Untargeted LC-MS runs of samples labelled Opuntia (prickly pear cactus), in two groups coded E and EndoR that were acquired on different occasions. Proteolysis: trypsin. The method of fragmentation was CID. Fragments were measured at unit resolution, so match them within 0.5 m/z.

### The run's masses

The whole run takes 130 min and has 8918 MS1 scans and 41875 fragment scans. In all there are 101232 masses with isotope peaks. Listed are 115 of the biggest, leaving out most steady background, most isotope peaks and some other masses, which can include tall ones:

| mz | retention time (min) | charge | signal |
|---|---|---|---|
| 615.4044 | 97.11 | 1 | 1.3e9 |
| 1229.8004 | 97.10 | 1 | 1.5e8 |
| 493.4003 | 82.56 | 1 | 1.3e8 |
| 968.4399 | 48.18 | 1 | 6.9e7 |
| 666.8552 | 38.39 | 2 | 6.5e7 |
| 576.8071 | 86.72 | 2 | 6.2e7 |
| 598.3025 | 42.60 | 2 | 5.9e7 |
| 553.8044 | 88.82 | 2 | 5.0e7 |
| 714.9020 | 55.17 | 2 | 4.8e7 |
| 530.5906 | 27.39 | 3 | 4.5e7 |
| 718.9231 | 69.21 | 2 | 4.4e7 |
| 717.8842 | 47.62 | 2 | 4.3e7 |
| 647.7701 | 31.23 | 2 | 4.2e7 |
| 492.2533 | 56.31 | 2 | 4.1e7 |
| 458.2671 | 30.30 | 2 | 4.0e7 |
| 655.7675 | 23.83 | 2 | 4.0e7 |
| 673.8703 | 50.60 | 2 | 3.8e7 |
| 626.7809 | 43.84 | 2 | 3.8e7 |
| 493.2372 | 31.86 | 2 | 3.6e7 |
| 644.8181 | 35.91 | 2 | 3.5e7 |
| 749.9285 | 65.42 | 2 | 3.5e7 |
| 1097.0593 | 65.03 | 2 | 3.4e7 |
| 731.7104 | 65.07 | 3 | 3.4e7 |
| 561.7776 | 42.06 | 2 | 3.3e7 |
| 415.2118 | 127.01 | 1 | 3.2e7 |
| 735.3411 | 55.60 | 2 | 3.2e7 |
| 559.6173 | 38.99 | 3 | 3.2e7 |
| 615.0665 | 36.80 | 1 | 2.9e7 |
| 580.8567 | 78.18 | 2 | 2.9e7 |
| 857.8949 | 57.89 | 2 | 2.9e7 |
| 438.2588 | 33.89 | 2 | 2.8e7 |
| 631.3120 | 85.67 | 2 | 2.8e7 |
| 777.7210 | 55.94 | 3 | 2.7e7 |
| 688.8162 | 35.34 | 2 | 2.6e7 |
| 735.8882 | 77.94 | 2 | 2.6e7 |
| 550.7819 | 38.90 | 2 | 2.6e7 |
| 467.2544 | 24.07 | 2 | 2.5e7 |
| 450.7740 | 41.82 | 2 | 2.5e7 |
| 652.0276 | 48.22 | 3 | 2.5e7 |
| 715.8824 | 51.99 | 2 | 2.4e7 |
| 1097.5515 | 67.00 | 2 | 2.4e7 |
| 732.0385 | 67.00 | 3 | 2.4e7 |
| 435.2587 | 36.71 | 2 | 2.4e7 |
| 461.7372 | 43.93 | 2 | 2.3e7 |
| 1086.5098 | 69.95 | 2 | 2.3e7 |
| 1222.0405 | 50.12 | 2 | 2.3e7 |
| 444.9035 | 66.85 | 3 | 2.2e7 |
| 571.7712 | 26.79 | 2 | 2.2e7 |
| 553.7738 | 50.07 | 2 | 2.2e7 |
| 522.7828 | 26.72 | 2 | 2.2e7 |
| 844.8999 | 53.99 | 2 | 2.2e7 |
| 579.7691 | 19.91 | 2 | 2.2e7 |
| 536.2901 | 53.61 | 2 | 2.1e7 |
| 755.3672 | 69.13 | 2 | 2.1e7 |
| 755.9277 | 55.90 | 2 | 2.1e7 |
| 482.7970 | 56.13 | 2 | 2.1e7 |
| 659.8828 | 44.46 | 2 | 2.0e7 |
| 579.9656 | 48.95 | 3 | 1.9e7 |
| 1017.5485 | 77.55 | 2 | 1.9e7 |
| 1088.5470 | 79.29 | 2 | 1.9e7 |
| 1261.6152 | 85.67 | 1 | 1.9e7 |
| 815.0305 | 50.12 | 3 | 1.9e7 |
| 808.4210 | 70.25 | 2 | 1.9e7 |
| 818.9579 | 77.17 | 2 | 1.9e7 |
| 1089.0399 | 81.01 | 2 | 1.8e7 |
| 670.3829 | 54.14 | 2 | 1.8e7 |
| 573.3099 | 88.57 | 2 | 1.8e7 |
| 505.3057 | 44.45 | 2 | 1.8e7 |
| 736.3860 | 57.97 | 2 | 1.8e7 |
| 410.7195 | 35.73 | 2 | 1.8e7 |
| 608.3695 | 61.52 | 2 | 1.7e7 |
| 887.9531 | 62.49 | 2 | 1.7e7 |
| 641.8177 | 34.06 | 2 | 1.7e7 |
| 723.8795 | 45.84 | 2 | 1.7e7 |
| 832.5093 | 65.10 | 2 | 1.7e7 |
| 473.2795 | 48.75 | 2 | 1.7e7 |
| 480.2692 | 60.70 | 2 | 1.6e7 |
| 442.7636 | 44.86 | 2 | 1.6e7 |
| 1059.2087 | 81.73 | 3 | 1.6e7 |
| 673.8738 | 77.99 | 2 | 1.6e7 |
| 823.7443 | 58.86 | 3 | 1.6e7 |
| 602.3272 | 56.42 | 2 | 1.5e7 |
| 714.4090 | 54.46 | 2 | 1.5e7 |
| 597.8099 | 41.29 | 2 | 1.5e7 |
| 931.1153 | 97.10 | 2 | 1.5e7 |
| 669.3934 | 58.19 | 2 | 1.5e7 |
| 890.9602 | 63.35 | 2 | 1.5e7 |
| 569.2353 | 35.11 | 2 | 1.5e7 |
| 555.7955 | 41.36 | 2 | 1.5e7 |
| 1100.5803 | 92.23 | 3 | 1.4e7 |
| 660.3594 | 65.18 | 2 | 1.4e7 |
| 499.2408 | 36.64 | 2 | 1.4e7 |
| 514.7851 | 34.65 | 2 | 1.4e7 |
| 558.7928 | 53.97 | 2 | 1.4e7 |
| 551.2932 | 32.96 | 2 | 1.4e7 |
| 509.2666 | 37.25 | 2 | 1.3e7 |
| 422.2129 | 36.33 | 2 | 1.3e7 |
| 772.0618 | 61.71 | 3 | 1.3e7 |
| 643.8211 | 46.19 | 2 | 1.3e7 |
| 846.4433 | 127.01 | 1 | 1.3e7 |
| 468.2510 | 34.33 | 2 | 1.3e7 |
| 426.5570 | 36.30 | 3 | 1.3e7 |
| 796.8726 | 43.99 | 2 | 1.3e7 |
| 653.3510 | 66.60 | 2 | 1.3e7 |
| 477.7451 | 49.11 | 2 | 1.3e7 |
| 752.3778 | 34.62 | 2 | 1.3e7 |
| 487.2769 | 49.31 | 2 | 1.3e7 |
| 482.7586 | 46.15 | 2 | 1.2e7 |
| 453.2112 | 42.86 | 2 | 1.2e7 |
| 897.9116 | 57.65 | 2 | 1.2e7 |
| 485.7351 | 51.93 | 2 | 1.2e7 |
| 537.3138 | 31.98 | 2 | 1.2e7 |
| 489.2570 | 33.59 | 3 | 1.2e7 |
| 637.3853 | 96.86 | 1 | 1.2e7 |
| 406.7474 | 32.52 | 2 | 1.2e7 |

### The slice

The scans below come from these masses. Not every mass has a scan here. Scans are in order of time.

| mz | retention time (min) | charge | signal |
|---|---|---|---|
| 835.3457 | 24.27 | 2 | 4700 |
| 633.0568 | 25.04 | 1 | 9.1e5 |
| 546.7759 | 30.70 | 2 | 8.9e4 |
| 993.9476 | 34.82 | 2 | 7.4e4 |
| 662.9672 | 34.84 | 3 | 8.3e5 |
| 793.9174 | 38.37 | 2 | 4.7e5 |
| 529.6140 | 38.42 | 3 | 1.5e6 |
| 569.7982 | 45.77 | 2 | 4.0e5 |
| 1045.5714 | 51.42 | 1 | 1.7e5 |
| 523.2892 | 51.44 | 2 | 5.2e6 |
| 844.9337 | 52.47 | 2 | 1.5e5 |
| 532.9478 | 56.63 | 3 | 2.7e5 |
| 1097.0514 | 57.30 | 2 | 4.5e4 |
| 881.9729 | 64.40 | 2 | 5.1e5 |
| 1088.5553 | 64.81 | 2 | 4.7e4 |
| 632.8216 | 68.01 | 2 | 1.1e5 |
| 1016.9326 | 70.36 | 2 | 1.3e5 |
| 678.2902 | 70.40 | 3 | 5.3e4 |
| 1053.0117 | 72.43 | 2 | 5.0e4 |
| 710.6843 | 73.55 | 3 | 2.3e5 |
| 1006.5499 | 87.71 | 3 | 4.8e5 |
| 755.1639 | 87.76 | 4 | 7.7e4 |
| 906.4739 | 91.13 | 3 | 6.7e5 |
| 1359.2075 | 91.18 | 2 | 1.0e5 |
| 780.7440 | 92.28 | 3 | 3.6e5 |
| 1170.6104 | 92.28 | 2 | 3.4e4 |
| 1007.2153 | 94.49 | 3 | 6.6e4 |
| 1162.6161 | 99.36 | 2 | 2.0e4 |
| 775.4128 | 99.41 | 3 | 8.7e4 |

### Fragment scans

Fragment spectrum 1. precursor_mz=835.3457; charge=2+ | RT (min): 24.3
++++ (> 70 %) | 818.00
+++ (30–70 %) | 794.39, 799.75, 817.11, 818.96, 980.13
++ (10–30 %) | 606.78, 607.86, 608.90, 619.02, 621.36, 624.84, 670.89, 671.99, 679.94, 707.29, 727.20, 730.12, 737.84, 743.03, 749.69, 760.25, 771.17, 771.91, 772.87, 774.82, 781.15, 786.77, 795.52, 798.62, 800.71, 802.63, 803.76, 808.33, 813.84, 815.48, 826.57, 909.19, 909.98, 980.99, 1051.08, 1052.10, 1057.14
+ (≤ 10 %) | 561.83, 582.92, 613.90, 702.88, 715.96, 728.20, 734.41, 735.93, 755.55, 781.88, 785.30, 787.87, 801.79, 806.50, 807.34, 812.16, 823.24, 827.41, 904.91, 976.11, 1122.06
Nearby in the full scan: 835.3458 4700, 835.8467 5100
Peptide call: EEAMSAAADNQETM(ox)R [0.98]
Marked peaks: y8 980.13, y6 794.39, y9 1051.08, y7 909.19, y8 M+1 980.99, y6 M+1 795.52, b6 619.02, b8-18 743.03, y9 M+1 1052.10, b7-18 671.99, y5 679.94

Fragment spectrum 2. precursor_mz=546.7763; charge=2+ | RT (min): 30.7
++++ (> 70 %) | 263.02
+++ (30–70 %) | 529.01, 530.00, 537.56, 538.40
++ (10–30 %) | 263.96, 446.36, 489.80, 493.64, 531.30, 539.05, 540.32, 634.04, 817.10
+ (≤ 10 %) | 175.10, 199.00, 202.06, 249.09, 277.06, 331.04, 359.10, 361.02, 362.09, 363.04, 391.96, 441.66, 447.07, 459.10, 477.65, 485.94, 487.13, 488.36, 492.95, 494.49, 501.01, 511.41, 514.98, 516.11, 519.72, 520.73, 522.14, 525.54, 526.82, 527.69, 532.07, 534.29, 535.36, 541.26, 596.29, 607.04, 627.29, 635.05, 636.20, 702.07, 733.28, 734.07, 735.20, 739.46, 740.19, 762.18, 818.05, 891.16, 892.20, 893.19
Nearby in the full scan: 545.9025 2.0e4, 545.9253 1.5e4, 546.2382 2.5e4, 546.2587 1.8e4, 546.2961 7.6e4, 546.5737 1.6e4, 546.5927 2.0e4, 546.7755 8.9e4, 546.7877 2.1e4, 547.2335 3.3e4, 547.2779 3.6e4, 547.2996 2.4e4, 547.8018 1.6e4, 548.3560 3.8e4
Peptide call: NSEQFQALR [0.99]
Marked peaks: parent-18^2 537.56, y7^2 446.36, y8^2 489.80, y5 634.04, y6 762.18, y4 487.13, y3 359.10, b4 459.10, b3 331.04, y7 891.16, y1 175.10, b2 202.06

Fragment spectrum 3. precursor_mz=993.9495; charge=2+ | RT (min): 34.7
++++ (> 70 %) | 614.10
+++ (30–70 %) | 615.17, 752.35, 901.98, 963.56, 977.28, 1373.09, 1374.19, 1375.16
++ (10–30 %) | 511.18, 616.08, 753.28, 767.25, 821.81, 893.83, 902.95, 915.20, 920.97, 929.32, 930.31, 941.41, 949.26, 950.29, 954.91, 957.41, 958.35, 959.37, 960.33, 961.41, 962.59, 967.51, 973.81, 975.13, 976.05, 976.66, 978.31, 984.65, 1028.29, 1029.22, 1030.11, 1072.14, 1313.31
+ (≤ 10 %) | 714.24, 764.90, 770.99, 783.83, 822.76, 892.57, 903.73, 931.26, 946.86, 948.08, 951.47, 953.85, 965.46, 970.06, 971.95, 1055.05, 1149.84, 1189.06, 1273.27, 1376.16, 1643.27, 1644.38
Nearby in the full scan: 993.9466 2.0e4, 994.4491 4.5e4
Peptide call: SPC(cam)PASDNKDWDPEIQK [0.90]
Marked peaks: y5 614.10, b12 1373.09, b12 M+1 1374.19, y15^2 901.98, y5 M+1 615.17, y14^2 821.81, y8 1030.11, y7 915.20, b10 1072.14, parent-18^2 984.65, b10-17 1055.05

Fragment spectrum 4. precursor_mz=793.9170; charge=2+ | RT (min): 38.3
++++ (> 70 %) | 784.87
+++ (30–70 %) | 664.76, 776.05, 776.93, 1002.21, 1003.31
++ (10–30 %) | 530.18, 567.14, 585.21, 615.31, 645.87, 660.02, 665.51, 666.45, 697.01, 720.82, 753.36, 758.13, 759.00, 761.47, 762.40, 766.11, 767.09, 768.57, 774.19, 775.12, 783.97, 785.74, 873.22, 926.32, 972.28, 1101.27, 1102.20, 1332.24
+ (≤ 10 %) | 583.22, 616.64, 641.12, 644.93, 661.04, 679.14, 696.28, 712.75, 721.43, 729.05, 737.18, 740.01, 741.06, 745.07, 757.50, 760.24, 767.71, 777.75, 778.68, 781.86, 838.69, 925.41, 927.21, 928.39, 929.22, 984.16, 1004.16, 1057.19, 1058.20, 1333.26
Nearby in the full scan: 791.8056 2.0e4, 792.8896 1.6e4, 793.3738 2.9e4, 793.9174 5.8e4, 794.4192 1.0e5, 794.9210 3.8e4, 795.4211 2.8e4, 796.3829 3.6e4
Peptide call: EEVKVEVEDGNVLK [0.99]
Marked peaks: parent-18^2 784.87, y12^2 664.76, y9 1002.21, y9 M+1 1003.31, y10 1101.27, b5-18 567.14, y10 M+1 1102.20, y11^2 615.31, y7 774.19, y8 873.22, y5 530.18, b5 585.21, b6-17 697.01, b9 1057.19, b6-18 696.28, y9-18 984.16, b9 M+1 1058.20

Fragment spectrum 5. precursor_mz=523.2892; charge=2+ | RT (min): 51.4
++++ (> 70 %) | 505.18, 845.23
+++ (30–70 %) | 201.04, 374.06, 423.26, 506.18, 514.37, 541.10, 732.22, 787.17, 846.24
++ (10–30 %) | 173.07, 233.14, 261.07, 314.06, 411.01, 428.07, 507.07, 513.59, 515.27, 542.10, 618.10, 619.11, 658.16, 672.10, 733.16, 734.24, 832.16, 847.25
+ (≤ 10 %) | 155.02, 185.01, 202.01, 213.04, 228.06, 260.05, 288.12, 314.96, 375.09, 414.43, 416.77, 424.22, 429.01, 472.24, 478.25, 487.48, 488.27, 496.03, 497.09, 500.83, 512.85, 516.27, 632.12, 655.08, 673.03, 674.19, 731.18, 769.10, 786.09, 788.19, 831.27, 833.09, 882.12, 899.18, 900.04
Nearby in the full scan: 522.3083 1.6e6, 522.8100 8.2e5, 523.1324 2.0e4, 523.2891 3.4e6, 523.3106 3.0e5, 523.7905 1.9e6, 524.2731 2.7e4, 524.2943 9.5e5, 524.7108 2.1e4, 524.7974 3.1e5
Peptide call: AELNIMNLK [0.99]
Marked peaks: y4 505.18, y7 845.23, y7^2 423.26, parent-18^2 514.37, y6 732.22, b2 201.04, y7 M+1 846.24, b5 541.10, y4 M+1 506.18, y3 374.06, y6 M+1 733.16, y5 618.10, b3 314.06, b4 428.07, b6 672.10, a2 173.07, b5 M+1 542.10, y5 M+1 619.11, b4-17 411.01, y2 260.05, y3 M+1 375.09, b6-17 655.08, b7-17 769.10, b7 786.09, b8 899.18, b6 M+1 673.03, b4 M+1 429.01

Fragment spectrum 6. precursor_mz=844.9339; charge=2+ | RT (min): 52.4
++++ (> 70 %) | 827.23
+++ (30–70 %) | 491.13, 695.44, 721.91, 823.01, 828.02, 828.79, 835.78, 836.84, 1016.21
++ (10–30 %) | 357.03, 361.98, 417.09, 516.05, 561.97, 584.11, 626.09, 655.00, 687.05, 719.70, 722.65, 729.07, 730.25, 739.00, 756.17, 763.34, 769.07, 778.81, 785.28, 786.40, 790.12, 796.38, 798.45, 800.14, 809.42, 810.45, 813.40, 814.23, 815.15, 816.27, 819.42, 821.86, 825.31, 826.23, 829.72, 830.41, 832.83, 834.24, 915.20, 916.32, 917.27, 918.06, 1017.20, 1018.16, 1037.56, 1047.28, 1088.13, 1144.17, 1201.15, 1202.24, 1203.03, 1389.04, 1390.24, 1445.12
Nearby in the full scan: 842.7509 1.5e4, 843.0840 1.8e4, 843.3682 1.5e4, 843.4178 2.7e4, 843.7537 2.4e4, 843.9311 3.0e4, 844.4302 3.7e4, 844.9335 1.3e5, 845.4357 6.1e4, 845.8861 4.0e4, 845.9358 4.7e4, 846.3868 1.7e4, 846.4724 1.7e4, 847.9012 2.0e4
Peptide call: LWSTGGATADNVVLER [0.50]
Marked peaks: b9-18 or y7-17 827.23, parent-18^2 835.78, y14^2 695.44, y9 1016.21, y6 729.07, y8 915.20, y4 516.05, y12 1201.15, y8 M+1 916.32, y9 M+1 1017.20, y11 1144.17, y3 417.09, b8-18 756.17, b7-18 655.00, b6-18 584.11

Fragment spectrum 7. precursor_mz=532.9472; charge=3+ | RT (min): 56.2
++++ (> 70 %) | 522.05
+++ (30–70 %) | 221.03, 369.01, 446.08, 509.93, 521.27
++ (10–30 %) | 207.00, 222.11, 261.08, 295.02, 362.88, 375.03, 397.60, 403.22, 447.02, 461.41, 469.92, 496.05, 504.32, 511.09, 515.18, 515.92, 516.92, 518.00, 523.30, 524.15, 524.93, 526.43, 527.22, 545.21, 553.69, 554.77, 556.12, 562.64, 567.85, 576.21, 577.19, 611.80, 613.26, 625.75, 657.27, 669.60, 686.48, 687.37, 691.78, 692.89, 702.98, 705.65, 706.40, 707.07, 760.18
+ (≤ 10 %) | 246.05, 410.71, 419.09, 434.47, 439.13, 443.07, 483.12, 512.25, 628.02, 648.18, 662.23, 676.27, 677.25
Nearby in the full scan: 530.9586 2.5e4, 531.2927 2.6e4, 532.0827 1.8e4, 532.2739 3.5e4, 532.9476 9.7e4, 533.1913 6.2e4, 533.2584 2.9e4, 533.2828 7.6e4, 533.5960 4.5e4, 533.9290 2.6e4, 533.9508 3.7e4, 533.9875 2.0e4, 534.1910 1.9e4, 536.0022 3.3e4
Peptide call: WPGFHVITNVAEAR [0.99]
Marked peaks: y4 446.08, b6^2 362.88, b11^2 611.80, b8^2 469.92, y5 545.21, y2 246.05

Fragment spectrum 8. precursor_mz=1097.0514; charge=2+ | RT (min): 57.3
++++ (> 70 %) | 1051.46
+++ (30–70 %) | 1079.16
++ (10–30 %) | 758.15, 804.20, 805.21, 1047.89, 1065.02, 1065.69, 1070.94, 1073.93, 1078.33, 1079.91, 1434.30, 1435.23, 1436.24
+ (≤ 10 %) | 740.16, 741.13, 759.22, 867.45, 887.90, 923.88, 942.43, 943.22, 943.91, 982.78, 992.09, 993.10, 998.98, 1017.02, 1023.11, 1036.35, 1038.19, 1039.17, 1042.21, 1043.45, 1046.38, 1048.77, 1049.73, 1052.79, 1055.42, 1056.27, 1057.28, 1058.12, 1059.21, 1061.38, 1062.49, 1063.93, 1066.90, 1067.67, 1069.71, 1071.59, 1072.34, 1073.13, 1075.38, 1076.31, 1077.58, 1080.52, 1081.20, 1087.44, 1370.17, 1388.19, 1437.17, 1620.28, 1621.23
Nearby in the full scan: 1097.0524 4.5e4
Peptide call: MTLLLGEPGSGGSSTPSM(ox)VGAVK via the M+1 peak [0.70]
Marked peaks: y11 1079.16, y16 1434.30, y16 M+1 1435.23, y8 804.20, b7 758.15, y11-18 1061.38, b11 1056.27, y20^2 923.88, b7-18 740.16, b11-18 1038.19, b7 M+1 759.22, b11-18 M+1 1039.17, y10 992.09

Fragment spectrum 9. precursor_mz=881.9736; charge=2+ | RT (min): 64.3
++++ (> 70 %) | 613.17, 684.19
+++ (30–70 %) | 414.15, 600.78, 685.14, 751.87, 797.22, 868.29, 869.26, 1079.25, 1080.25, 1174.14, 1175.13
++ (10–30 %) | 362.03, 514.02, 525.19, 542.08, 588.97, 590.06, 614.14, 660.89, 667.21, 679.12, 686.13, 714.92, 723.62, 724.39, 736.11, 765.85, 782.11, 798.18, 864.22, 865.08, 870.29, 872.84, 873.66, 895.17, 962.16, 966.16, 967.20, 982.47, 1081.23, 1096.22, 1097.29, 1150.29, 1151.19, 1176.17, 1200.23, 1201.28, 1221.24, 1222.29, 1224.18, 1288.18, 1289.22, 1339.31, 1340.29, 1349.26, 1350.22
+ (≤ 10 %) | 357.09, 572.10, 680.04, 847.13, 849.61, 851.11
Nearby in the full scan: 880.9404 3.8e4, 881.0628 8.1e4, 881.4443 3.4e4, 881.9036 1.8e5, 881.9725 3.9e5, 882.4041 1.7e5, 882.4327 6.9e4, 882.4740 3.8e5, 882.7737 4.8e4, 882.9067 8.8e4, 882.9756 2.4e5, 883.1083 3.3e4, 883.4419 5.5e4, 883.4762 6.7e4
Peptide call: FIYDQDIAIAAQGPIK [0.99]
Marked peaks: y7 684.19, y6 613.17, y9 868.29, y7 M+1 685.14, y8 797.22, b9 1079.25, y9 M+1 869.26, y4 414.15, y14^2 751.87, y6 M+1 614.14, b10 1150.29, b8 966.16, y8 M+1 798.18, y5 542.08, b10 M+1 1151.19, b6 782.11, y7-17 or b5 667.21, parent-18^2 872.84, b8 M+1 967.20, b7 895.17, y3 357.09

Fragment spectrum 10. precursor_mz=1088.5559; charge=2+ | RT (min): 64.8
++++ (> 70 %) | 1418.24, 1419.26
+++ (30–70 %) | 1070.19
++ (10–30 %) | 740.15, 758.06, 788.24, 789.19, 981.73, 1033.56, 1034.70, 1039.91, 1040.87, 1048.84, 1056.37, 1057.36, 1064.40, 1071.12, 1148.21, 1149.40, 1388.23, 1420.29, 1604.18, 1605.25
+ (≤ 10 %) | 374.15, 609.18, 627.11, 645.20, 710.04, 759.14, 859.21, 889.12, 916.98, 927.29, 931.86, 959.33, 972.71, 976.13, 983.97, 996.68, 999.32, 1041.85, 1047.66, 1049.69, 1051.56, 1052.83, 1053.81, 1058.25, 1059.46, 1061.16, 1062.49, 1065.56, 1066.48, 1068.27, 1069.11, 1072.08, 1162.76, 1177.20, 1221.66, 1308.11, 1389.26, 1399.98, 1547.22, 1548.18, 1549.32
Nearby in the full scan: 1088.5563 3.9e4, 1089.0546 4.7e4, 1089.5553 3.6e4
Peptide call: MTLLLGEPGSGGSSTPSMVGAVK [0.99]
Marked peaks: y16 1418.24, y16 M+1 1419.26, b7 758.06, y8 788.24, b7-18 740.15, y8 M+1 789.19, b11 1056.37, b15 1388.23, b11 M+1 1057.36, y10 976.13, y9 889.12, b7 M+1 759.14, y19^2 859.21, y13 1177.20, b10 999.32, y4 374.15, y10-17 959.33, b15 M+1 1389.26

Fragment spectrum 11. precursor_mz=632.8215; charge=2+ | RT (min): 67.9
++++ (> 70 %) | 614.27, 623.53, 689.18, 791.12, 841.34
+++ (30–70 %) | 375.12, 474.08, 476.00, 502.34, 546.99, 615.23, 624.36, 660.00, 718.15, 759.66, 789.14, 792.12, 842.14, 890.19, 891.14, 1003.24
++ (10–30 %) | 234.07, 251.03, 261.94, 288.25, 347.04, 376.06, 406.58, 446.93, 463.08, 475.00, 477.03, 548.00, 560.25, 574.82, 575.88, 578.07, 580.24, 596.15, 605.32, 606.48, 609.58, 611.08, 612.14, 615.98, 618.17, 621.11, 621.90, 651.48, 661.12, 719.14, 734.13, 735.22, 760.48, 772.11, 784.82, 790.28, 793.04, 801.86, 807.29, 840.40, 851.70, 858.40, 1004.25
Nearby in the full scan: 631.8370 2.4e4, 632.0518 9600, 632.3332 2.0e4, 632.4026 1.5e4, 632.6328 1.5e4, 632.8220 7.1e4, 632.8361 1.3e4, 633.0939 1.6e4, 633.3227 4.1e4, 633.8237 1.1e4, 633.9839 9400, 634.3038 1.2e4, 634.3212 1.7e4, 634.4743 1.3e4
Peptide call: NFLVMLAEN(deam)GR [0.90]
Marked peaks: y7 791.12, parent-18^2 623.53, y4 476.00, b3 375.12, y5 546.99, y8 890.19, b6 718.15, b4 474.08, y6 660.00, y7 M+1 792.12, y9 1003.24, b7 789.14, y9^2 502.34, y5 M+1 548.00, b6 M+1 719.14, b7-17 772.11, b2 261.94, b7 M+1 790.28, a3 or y3 347.04, y6 M+1 661.12, y4 M+1 477.03

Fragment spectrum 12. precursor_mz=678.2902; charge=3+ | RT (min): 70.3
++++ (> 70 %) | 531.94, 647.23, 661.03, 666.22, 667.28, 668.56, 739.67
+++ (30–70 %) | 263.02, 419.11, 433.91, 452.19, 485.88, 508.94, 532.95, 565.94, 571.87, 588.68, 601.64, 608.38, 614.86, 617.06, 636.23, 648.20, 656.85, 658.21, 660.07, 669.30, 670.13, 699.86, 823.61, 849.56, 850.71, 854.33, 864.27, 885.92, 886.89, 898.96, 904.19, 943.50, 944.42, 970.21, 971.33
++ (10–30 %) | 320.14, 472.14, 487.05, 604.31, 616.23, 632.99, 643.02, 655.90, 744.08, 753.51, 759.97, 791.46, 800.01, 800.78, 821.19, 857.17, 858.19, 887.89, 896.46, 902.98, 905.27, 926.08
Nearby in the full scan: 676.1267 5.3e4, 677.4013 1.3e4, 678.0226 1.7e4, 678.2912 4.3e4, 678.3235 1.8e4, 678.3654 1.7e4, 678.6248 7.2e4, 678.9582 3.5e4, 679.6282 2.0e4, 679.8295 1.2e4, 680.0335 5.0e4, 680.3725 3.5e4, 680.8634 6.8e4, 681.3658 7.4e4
Peptide call: WSNVQELLC(cam)YAC(cam)DSC(cam)K [0.99]
Marked peaks: b10^2 647.23, b8^2 485.88, y5 669.30, y13^2 823.61, b9^2 565.94, y9^2 588.68, b14^2 864.27

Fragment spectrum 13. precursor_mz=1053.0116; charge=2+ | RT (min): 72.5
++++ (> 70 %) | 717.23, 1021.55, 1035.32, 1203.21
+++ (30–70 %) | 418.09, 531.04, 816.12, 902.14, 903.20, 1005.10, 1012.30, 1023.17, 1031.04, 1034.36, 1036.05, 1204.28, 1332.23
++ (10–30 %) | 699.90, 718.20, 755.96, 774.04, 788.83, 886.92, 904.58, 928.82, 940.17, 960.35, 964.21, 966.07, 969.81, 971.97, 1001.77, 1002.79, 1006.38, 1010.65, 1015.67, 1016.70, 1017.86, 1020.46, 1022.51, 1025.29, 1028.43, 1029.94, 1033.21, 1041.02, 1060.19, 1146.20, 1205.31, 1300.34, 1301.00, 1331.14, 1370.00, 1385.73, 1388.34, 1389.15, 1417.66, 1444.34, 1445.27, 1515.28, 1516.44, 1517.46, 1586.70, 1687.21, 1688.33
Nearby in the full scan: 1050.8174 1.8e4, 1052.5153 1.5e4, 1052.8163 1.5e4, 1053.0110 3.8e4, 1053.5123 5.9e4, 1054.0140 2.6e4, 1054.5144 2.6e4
Peptide call: M(ox)NAEGAALQGSGWVWLGVDK [0.99]
Marked peaks: y11 1203.21, y6 717.23, y11 M+1 1204.28, y7 816.12, y4 418.09, b9 902.14, y5 531.04, y6 M+1 718.20, y13 1444.34, y10 1146.20, b8 774.04, b8-18 755.96, y13 M+1 1445.27, y17^2 886.92, y15 1586.70, b14 1388.34

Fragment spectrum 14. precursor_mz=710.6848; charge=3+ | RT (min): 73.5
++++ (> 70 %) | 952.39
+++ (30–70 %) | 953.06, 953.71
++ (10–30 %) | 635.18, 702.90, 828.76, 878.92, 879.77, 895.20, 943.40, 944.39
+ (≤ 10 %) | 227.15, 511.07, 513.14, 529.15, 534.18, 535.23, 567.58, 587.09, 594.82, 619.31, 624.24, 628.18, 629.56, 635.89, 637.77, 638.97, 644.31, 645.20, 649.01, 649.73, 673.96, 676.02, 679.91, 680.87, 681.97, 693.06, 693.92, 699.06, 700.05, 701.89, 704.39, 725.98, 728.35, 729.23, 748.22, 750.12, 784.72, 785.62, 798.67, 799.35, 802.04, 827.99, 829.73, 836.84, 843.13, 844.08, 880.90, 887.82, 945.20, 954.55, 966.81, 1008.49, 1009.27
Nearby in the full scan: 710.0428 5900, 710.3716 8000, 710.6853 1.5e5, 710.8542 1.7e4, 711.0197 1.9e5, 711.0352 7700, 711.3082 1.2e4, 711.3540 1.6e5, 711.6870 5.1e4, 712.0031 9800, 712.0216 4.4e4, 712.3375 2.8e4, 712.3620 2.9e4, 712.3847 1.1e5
Peptide call: ILFTSLC(cam)HTDVYFWEAK [0.98]
Marked peaks: y15^2 952.39, y14^2 878.92, y15-18^2 943.40, b11-18^2 or y15^3 635.18, y13^2 828.76, y15-18^3 629.56, y11^2 728.35, b2 227.15, b10^2 594.82, b12^2 725.98

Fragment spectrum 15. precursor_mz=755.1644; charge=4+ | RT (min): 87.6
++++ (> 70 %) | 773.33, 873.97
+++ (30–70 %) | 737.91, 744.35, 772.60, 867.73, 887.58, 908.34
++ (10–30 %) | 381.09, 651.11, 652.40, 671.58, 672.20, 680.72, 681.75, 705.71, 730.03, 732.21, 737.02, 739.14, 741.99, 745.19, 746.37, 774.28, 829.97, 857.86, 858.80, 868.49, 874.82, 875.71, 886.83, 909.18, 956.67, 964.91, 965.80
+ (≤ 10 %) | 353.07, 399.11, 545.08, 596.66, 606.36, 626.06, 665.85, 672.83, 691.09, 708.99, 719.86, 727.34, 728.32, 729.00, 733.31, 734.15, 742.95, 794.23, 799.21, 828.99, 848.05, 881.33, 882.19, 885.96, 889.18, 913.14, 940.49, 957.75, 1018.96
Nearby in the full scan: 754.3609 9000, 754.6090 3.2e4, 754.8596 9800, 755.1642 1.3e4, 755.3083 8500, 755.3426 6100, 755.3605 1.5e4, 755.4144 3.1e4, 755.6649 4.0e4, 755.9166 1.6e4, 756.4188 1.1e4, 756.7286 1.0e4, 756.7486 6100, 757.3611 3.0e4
Peptide call: EVGLPPGVLNILTGLGPEAGAPLAAHPDVDK [0.90]
Marked peaks: y27^3 873.97, y16^2 773.33, b15^2 737.91, y15^2 744.35, y19^2 908.34, y18^2 857.86, y20^2 964.91, b4 399.11

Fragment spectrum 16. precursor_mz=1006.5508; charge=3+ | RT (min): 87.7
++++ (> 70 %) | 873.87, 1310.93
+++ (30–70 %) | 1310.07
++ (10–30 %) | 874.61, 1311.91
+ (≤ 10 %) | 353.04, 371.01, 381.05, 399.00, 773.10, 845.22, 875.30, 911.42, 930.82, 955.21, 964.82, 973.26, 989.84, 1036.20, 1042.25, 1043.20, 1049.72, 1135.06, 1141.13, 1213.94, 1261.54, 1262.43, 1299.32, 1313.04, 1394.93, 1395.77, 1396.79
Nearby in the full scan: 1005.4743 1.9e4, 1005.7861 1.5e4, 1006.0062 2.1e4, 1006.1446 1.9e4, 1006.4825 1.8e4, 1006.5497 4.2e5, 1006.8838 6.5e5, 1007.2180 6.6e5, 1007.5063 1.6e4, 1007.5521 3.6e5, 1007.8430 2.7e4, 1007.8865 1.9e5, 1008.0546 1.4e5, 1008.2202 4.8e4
Peptide call: EVGLPPGVLNILTGLGPEAGAPLAAHPDVDK [0.60]
Marked peaks: y27^3 873.87, y27^2 1310.07, y23^2 1135.06, b4 399.00

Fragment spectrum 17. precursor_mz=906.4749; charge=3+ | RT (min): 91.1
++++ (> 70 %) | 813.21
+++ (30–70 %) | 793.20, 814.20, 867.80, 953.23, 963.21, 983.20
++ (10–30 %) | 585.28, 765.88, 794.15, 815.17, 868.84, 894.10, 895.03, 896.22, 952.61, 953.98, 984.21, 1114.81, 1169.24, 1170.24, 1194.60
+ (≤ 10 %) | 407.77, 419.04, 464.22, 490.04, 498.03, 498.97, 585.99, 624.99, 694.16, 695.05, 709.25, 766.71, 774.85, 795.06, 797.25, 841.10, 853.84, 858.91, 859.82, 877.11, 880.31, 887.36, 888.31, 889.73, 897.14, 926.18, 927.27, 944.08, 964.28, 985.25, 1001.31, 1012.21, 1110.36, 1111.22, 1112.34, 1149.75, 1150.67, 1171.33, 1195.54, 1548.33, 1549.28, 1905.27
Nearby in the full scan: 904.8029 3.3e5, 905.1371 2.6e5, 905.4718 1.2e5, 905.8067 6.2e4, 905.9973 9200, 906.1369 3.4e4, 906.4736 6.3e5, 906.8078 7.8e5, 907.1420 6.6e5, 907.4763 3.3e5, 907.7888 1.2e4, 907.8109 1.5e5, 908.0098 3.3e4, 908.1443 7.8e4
Peptide call: AEEPAPVVTPEEVSIWGIPLLADER [0.90]
Marked peaks: y7 813.21, y7 M+1 814.20, y17^2 963.21, b8 793.20, b18^2 953.23, y9 983.20, b16^2 867.80, y9 M+1 984.21, b15-18^2 765.88, y10 1169.24, b8 M+1 794.15, y17-18^2 953.98, y10 M+1 1170.24, b21^2 1114.81, b9 894.10, b17^2 896.22, y22^2 1194.60, y10^2 585.28, b9 M+1 895.03, b7 694.16, y8 926.18, b14-18^2 709.25, y4 490.04, y20^2 1110.36, b5 498.03, b17-18^2 887.36, b16-18^2 858.91, y5-17 585.99, b19^2 1001.31, y18^2 1012.21, b12^2 624.99, b7 M+1 695.05, b15^2 774.85, y3 419.04

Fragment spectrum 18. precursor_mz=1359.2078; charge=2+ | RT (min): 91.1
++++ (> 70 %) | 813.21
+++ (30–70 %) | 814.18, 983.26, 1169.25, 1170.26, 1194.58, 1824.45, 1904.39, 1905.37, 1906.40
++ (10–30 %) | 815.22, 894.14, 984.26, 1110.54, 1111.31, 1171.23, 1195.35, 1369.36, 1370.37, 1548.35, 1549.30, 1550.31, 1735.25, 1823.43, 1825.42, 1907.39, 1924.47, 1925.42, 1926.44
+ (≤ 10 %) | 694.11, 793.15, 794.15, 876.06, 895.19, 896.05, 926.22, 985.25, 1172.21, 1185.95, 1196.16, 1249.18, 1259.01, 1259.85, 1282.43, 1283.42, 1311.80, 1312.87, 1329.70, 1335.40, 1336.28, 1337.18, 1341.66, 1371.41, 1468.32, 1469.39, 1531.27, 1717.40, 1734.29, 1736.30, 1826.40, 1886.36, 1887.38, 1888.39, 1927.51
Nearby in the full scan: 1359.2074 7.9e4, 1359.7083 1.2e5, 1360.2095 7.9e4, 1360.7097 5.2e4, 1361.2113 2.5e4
The same neutral mass as scan 17, at another charge and at about the same time. The peaks in common include that scan's b8, b9, y7, y8, y9, y10, y20^2 and y22^2.
Peptide call: AEEPAPVVTPEEVSIWGIPLLADER [0.99]
Marked peaks: y7 813.21, y7 M+1 814.18, y10 1169.25, y22^2 1194.58, y9 983.26, y10 M+1 1170.26, y20^2 1110.54, y12 1369.36, b15 1548.35, b9 894.14, y12 M+1 1370.37, b15 M+1 1549.30, b8 793.15, b9 M+1 895.19, y8 926.22, y23^2 1259.01, b8 M+1 794.15, y11 1282.43, b7 694.11, b12 1249.18, b9-18 876.06

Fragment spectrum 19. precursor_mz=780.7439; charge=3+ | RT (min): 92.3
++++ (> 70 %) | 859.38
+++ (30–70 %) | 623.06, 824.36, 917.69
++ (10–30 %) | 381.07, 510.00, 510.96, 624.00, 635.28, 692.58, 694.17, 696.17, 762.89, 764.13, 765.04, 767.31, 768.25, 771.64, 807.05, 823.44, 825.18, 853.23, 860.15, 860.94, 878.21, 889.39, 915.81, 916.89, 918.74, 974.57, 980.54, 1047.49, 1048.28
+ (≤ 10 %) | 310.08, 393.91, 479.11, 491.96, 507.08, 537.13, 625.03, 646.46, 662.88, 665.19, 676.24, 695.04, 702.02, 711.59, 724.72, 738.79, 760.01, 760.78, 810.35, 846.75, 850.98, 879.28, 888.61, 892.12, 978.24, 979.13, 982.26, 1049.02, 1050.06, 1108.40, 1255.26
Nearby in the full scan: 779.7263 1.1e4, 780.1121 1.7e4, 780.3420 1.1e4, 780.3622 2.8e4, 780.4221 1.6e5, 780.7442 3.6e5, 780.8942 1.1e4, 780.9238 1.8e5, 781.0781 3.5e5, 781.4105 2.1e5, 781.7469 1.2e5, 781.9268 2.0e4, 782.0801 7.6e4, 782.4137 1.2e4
Peptide call: FVFLGAGEAGTGIAELIALEM(ox)SK [0.99]
Marked peaks: b18^2 859.38, b17^2 824.36, y5 623.06, y19^2 917.69, y4 510.00, y6 694.17, b16^2 767.31, b20^2 980.54, y17^2 853.23, b19^2 915.81, y21^2 1047.49, y7 807.05, y4 M+1 510.96, y3 381.07, y5 M+1 624.00, y13^2 696.17, y18^2 889.39, b6 635.28, b4 507.08, y6 M+1 695.04, y14^2 724.72, b9 892.12, b3 393.91, y6-18 676.24, a4 479.11, y4-18 491.96

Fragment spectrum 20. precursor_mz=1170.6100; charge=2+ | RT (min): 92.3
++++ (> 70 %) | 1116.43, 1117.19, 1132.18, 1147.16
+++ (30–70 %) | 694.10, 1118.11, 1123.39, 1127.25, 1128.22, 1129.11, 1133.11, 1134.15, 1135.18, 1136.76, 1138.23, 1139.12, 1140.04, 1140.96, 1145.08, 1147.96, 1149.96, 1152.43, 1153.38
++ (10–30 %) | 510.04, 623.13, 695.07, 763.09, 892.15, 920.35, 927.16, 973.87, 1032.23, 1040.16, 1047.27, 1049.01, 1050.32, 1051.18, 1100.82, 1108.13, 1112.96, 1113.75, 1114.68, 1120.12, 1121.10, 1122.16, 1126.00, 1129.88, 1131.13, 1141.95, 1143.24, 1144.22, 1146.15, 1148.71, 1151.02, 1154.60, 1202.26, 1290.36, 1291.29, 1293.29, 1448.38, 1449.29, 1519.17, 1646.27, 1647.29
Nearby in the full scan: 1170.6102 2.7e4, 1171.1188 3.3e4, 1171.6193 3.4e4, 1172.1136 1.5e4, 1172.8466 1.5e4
Same neutral mass as scan 19, at another charge and at about the same time. The peaks in common include that scan's y4, y5 and y6.
Peptide call: FVFLGAGEAGTGIAELIALEM(ox)SK [0.90]
Marked peaks: y6 694.10, y6 M+1 695.07, y8 920.35, y5 623.13, y4 510.04

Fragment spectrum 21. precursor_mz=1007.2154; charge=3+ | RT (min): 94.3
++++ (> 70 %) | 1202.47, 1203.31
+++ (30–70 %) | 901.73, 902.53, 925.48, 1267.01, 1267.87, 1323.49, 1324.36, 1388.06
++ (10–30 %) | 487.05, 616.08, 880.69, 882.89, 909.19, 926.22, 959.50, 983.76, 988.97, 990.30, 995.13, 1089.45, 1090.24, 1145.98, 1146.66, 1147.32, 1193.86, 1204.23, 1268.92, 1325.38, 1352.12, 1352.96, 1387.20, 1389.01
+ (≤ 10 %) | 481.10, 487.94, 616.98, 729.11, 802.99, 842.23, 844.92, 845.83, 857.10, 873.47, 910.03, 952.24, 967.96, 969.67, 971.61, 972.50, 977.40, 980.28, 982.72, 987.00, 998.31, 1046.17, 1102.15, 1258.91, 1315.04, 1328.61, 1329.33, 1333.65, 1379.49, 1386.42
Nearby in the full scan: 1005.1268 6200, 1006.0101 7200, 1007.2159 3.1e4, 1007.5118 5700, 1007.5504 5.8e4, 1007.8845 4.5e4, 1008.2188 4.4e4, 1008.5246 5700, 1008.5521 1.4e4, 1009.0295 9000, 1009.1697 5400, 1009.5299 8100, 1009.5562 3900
Peptide call: YISPGPIQFVGPTANAVNHTLLLELGAQV [0.99]
Marked peaks: y23^2 1203.31, b23^2 1202.47, b24^2 1267.01, b27^2 1388.06, b25^2 1323.49, b22^2 1145.98, y17^2 882.89, b26^2 1352.12, y5 487.05, b21^2 1089.45, y19^2 959.50, y11 or b23-18^2 1193.86, b17^2 857.10, b19^2 982.72, y26^2 1328.61, y5 M+1 487.94, y17-18^2 873.47

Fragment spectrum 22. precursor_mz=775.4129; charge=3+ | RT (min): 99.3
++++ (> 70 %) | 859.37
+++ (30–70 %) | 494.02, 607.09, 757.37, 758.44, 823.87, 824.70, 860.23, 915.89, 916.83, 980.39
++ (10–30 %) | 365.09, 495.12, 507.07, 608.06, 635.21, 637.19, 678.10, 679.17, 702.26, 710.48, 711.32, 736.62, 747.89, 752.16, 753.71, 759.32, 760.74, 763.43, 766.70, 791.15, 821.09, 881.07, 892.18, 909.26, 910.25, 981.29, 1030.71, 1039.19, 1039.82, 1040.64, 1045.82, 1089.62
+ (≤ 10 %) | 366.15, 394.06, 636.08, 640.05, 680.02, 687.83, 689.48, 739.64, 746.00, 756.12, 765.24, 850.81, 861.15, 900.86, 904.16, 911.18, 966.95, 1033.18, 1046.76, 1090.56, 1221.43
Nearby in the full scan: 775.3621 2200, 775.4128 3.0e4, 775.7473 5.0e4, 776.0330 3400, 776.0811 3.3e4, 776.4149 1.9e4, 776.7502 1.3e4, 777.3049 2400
Against scan 20, the neutral mass is about 15.99 Da lighter. Moved by the same mass: that scan's y4 to 494.02, y5 to 607.09, y6 to 678.10, y8 to 904.16.
Peptide call: FVFLGAGEAGTGIAELIALEMSK [0.99]
Marked peaks: b18^2 859.37, b19^2 915.89, b17^2 823.87, b20^2 980.39, y4 494.02, y5 607.09, y3 365.09, y6 678.10, y7 791.15, b22^2 1089.62, b6 635.21, y4 M+1 495.12, y19^2 909.26, y21^2 1039.82, b21^2 1045.82, b4 507.07, y6 M+1 679.17, y5 M+1 608.06, y18^2 881.07, b9 892.18, b8 821.09, y15^2 752.16, b6 M+1 636.08, y8 904.16, b3 394.06, y9 1033.18

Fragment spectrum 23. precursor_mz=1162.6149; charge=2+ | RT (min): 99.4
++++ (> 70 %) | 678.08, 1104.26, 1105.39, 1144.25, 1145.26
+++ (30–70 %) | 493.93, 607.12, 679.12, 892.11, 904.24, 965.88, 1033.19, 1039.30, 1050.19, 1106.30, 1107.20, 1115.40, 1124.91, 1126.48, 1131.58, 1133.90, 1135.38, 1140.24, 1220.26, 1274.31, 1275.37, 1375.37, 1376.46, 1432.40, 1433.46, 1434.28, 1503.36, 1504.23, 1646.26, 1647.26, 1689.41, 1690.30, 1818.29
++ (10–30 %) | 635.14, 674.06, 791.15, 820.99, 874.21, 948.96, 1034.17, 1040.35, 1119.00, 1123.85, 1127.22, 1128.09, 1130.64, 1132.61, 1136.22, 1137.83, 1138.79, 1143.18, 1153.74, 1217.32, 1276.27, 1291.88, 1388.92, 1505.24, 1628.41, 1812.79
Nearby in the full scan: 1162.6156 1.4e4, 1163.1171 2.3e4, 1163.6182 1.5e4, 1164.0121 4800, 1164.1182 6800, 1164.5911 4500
The same neutral mass as scan 22, in a different charge state and at about the same time. Shared peaks include that scan's b8, b9, y4, y5, y6, y7, y8 and y9.
Peptide call: FVFLGAGEAGTGIAELIALEMSK [0.99]
Marked peaks: y6 678.08, y10 1104.26, y10 M+1 1105.39, y14 1432.40, y14 M+1 1433.46, y12 1274.31, y21^2 1039.30, b12 1107.20, b11 1050.19, y8 904.24, b9 892.11, y15 1503.36, y20^2 965.88, y9 1033.19, y17 M+1 1690.30, b13 1220.26, y5 607.12, y6 M+1 679.12, y4 493.93, y17 1689.41, y13 1375.37, y13 M+1 1376.46, b8 820.99, b9-18 874.21, y7 791.15, b6 635.14, y9 M+1 1034.17, b7-18 674.06, b17-18 1628.41, b19-18 1812.79, y11 1217.32

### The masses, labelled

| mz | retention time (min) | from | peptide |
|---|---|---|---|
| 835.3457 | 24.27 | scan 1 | EEAMSAAADNQETM(ox)R |
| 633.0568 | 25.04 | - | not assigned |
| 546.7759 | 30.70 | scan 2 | NSEQFQALR |
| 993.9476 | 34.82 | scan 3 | SPC(cam)PASDNKDWDPEIQK |
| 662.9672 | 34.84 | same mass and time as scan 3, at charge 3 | SPC(cam)PASDNKDWDPEIQK |
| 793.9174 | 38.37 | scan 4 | EEVKVEVEDGNVLK |
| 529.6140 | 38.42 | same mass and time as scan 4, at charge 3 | EEVKVEVEDGNVLK |
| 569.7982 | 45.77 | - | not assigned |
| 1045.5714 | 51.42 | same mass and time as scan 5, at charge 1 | AELNIMNLK |
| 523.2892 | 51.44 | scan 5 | AELNIMNLK |
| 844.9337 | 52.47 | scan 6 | LWSTGGATADNVVLER (uncertain) |
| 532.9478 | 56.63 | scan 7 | WPGFHVITNVAEAR |
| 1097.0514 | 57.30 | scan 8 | MTLLLGEPGSGGSSTPSM(ox)VGAVK via the M+1 peak (uncertain) |
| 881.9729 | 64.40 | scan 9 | FIYDQDIAIAAQGPIK |
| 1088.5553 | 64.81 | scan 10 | MTLLLGEPGSGGSSTPSMVGAVK |
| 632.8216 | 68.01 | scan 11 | NFLVMLAEN(deam)GR |
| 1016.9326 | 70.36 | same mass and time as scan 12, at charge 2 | WSNVQELLC(cam)YAC(cam)DSC(cam)K |
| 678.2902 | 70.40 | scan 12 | WSNVQELLC(cam)YAC(cam)DSC(cam)K |
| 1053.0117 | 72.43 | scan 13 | M(ox)NAEGAALQGSGWVWLGVDK |
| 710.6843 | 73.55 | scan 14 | ILFTSLC(cam)HTDVYFWEAK |
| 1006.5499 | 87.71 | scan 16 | EVGLPPGVLNILTGLGPEAGAPLAAHPDVDK (uncertain) |
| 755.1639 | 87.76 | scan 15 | EVGLPPGVLNILTGLGPEAGAPLAAHPDVDK |
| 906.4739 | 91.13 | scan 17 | AEEPAPVVTPEEVSIWGIPLLADER |
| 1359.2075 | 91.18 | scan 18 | AEEPAPVVTPEEVSIWGIPLLADER |
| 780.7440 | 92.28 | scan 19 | FVFLGAGEAGTGIAELIALEM(ox)SK |
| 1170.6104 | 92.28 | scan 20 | FVFLGAGEAGTGIAELIALEM(ox)SK |
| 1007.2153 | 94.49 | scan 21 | YISPGPIQFVGPTANAVNHTLLLELGAQV |
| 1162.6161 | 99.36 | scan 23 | FVFLGAGEAGTGIAELIALEMSK |
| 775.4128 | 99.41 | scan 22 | FVFLGAGEAGTGIAELIALEMSK |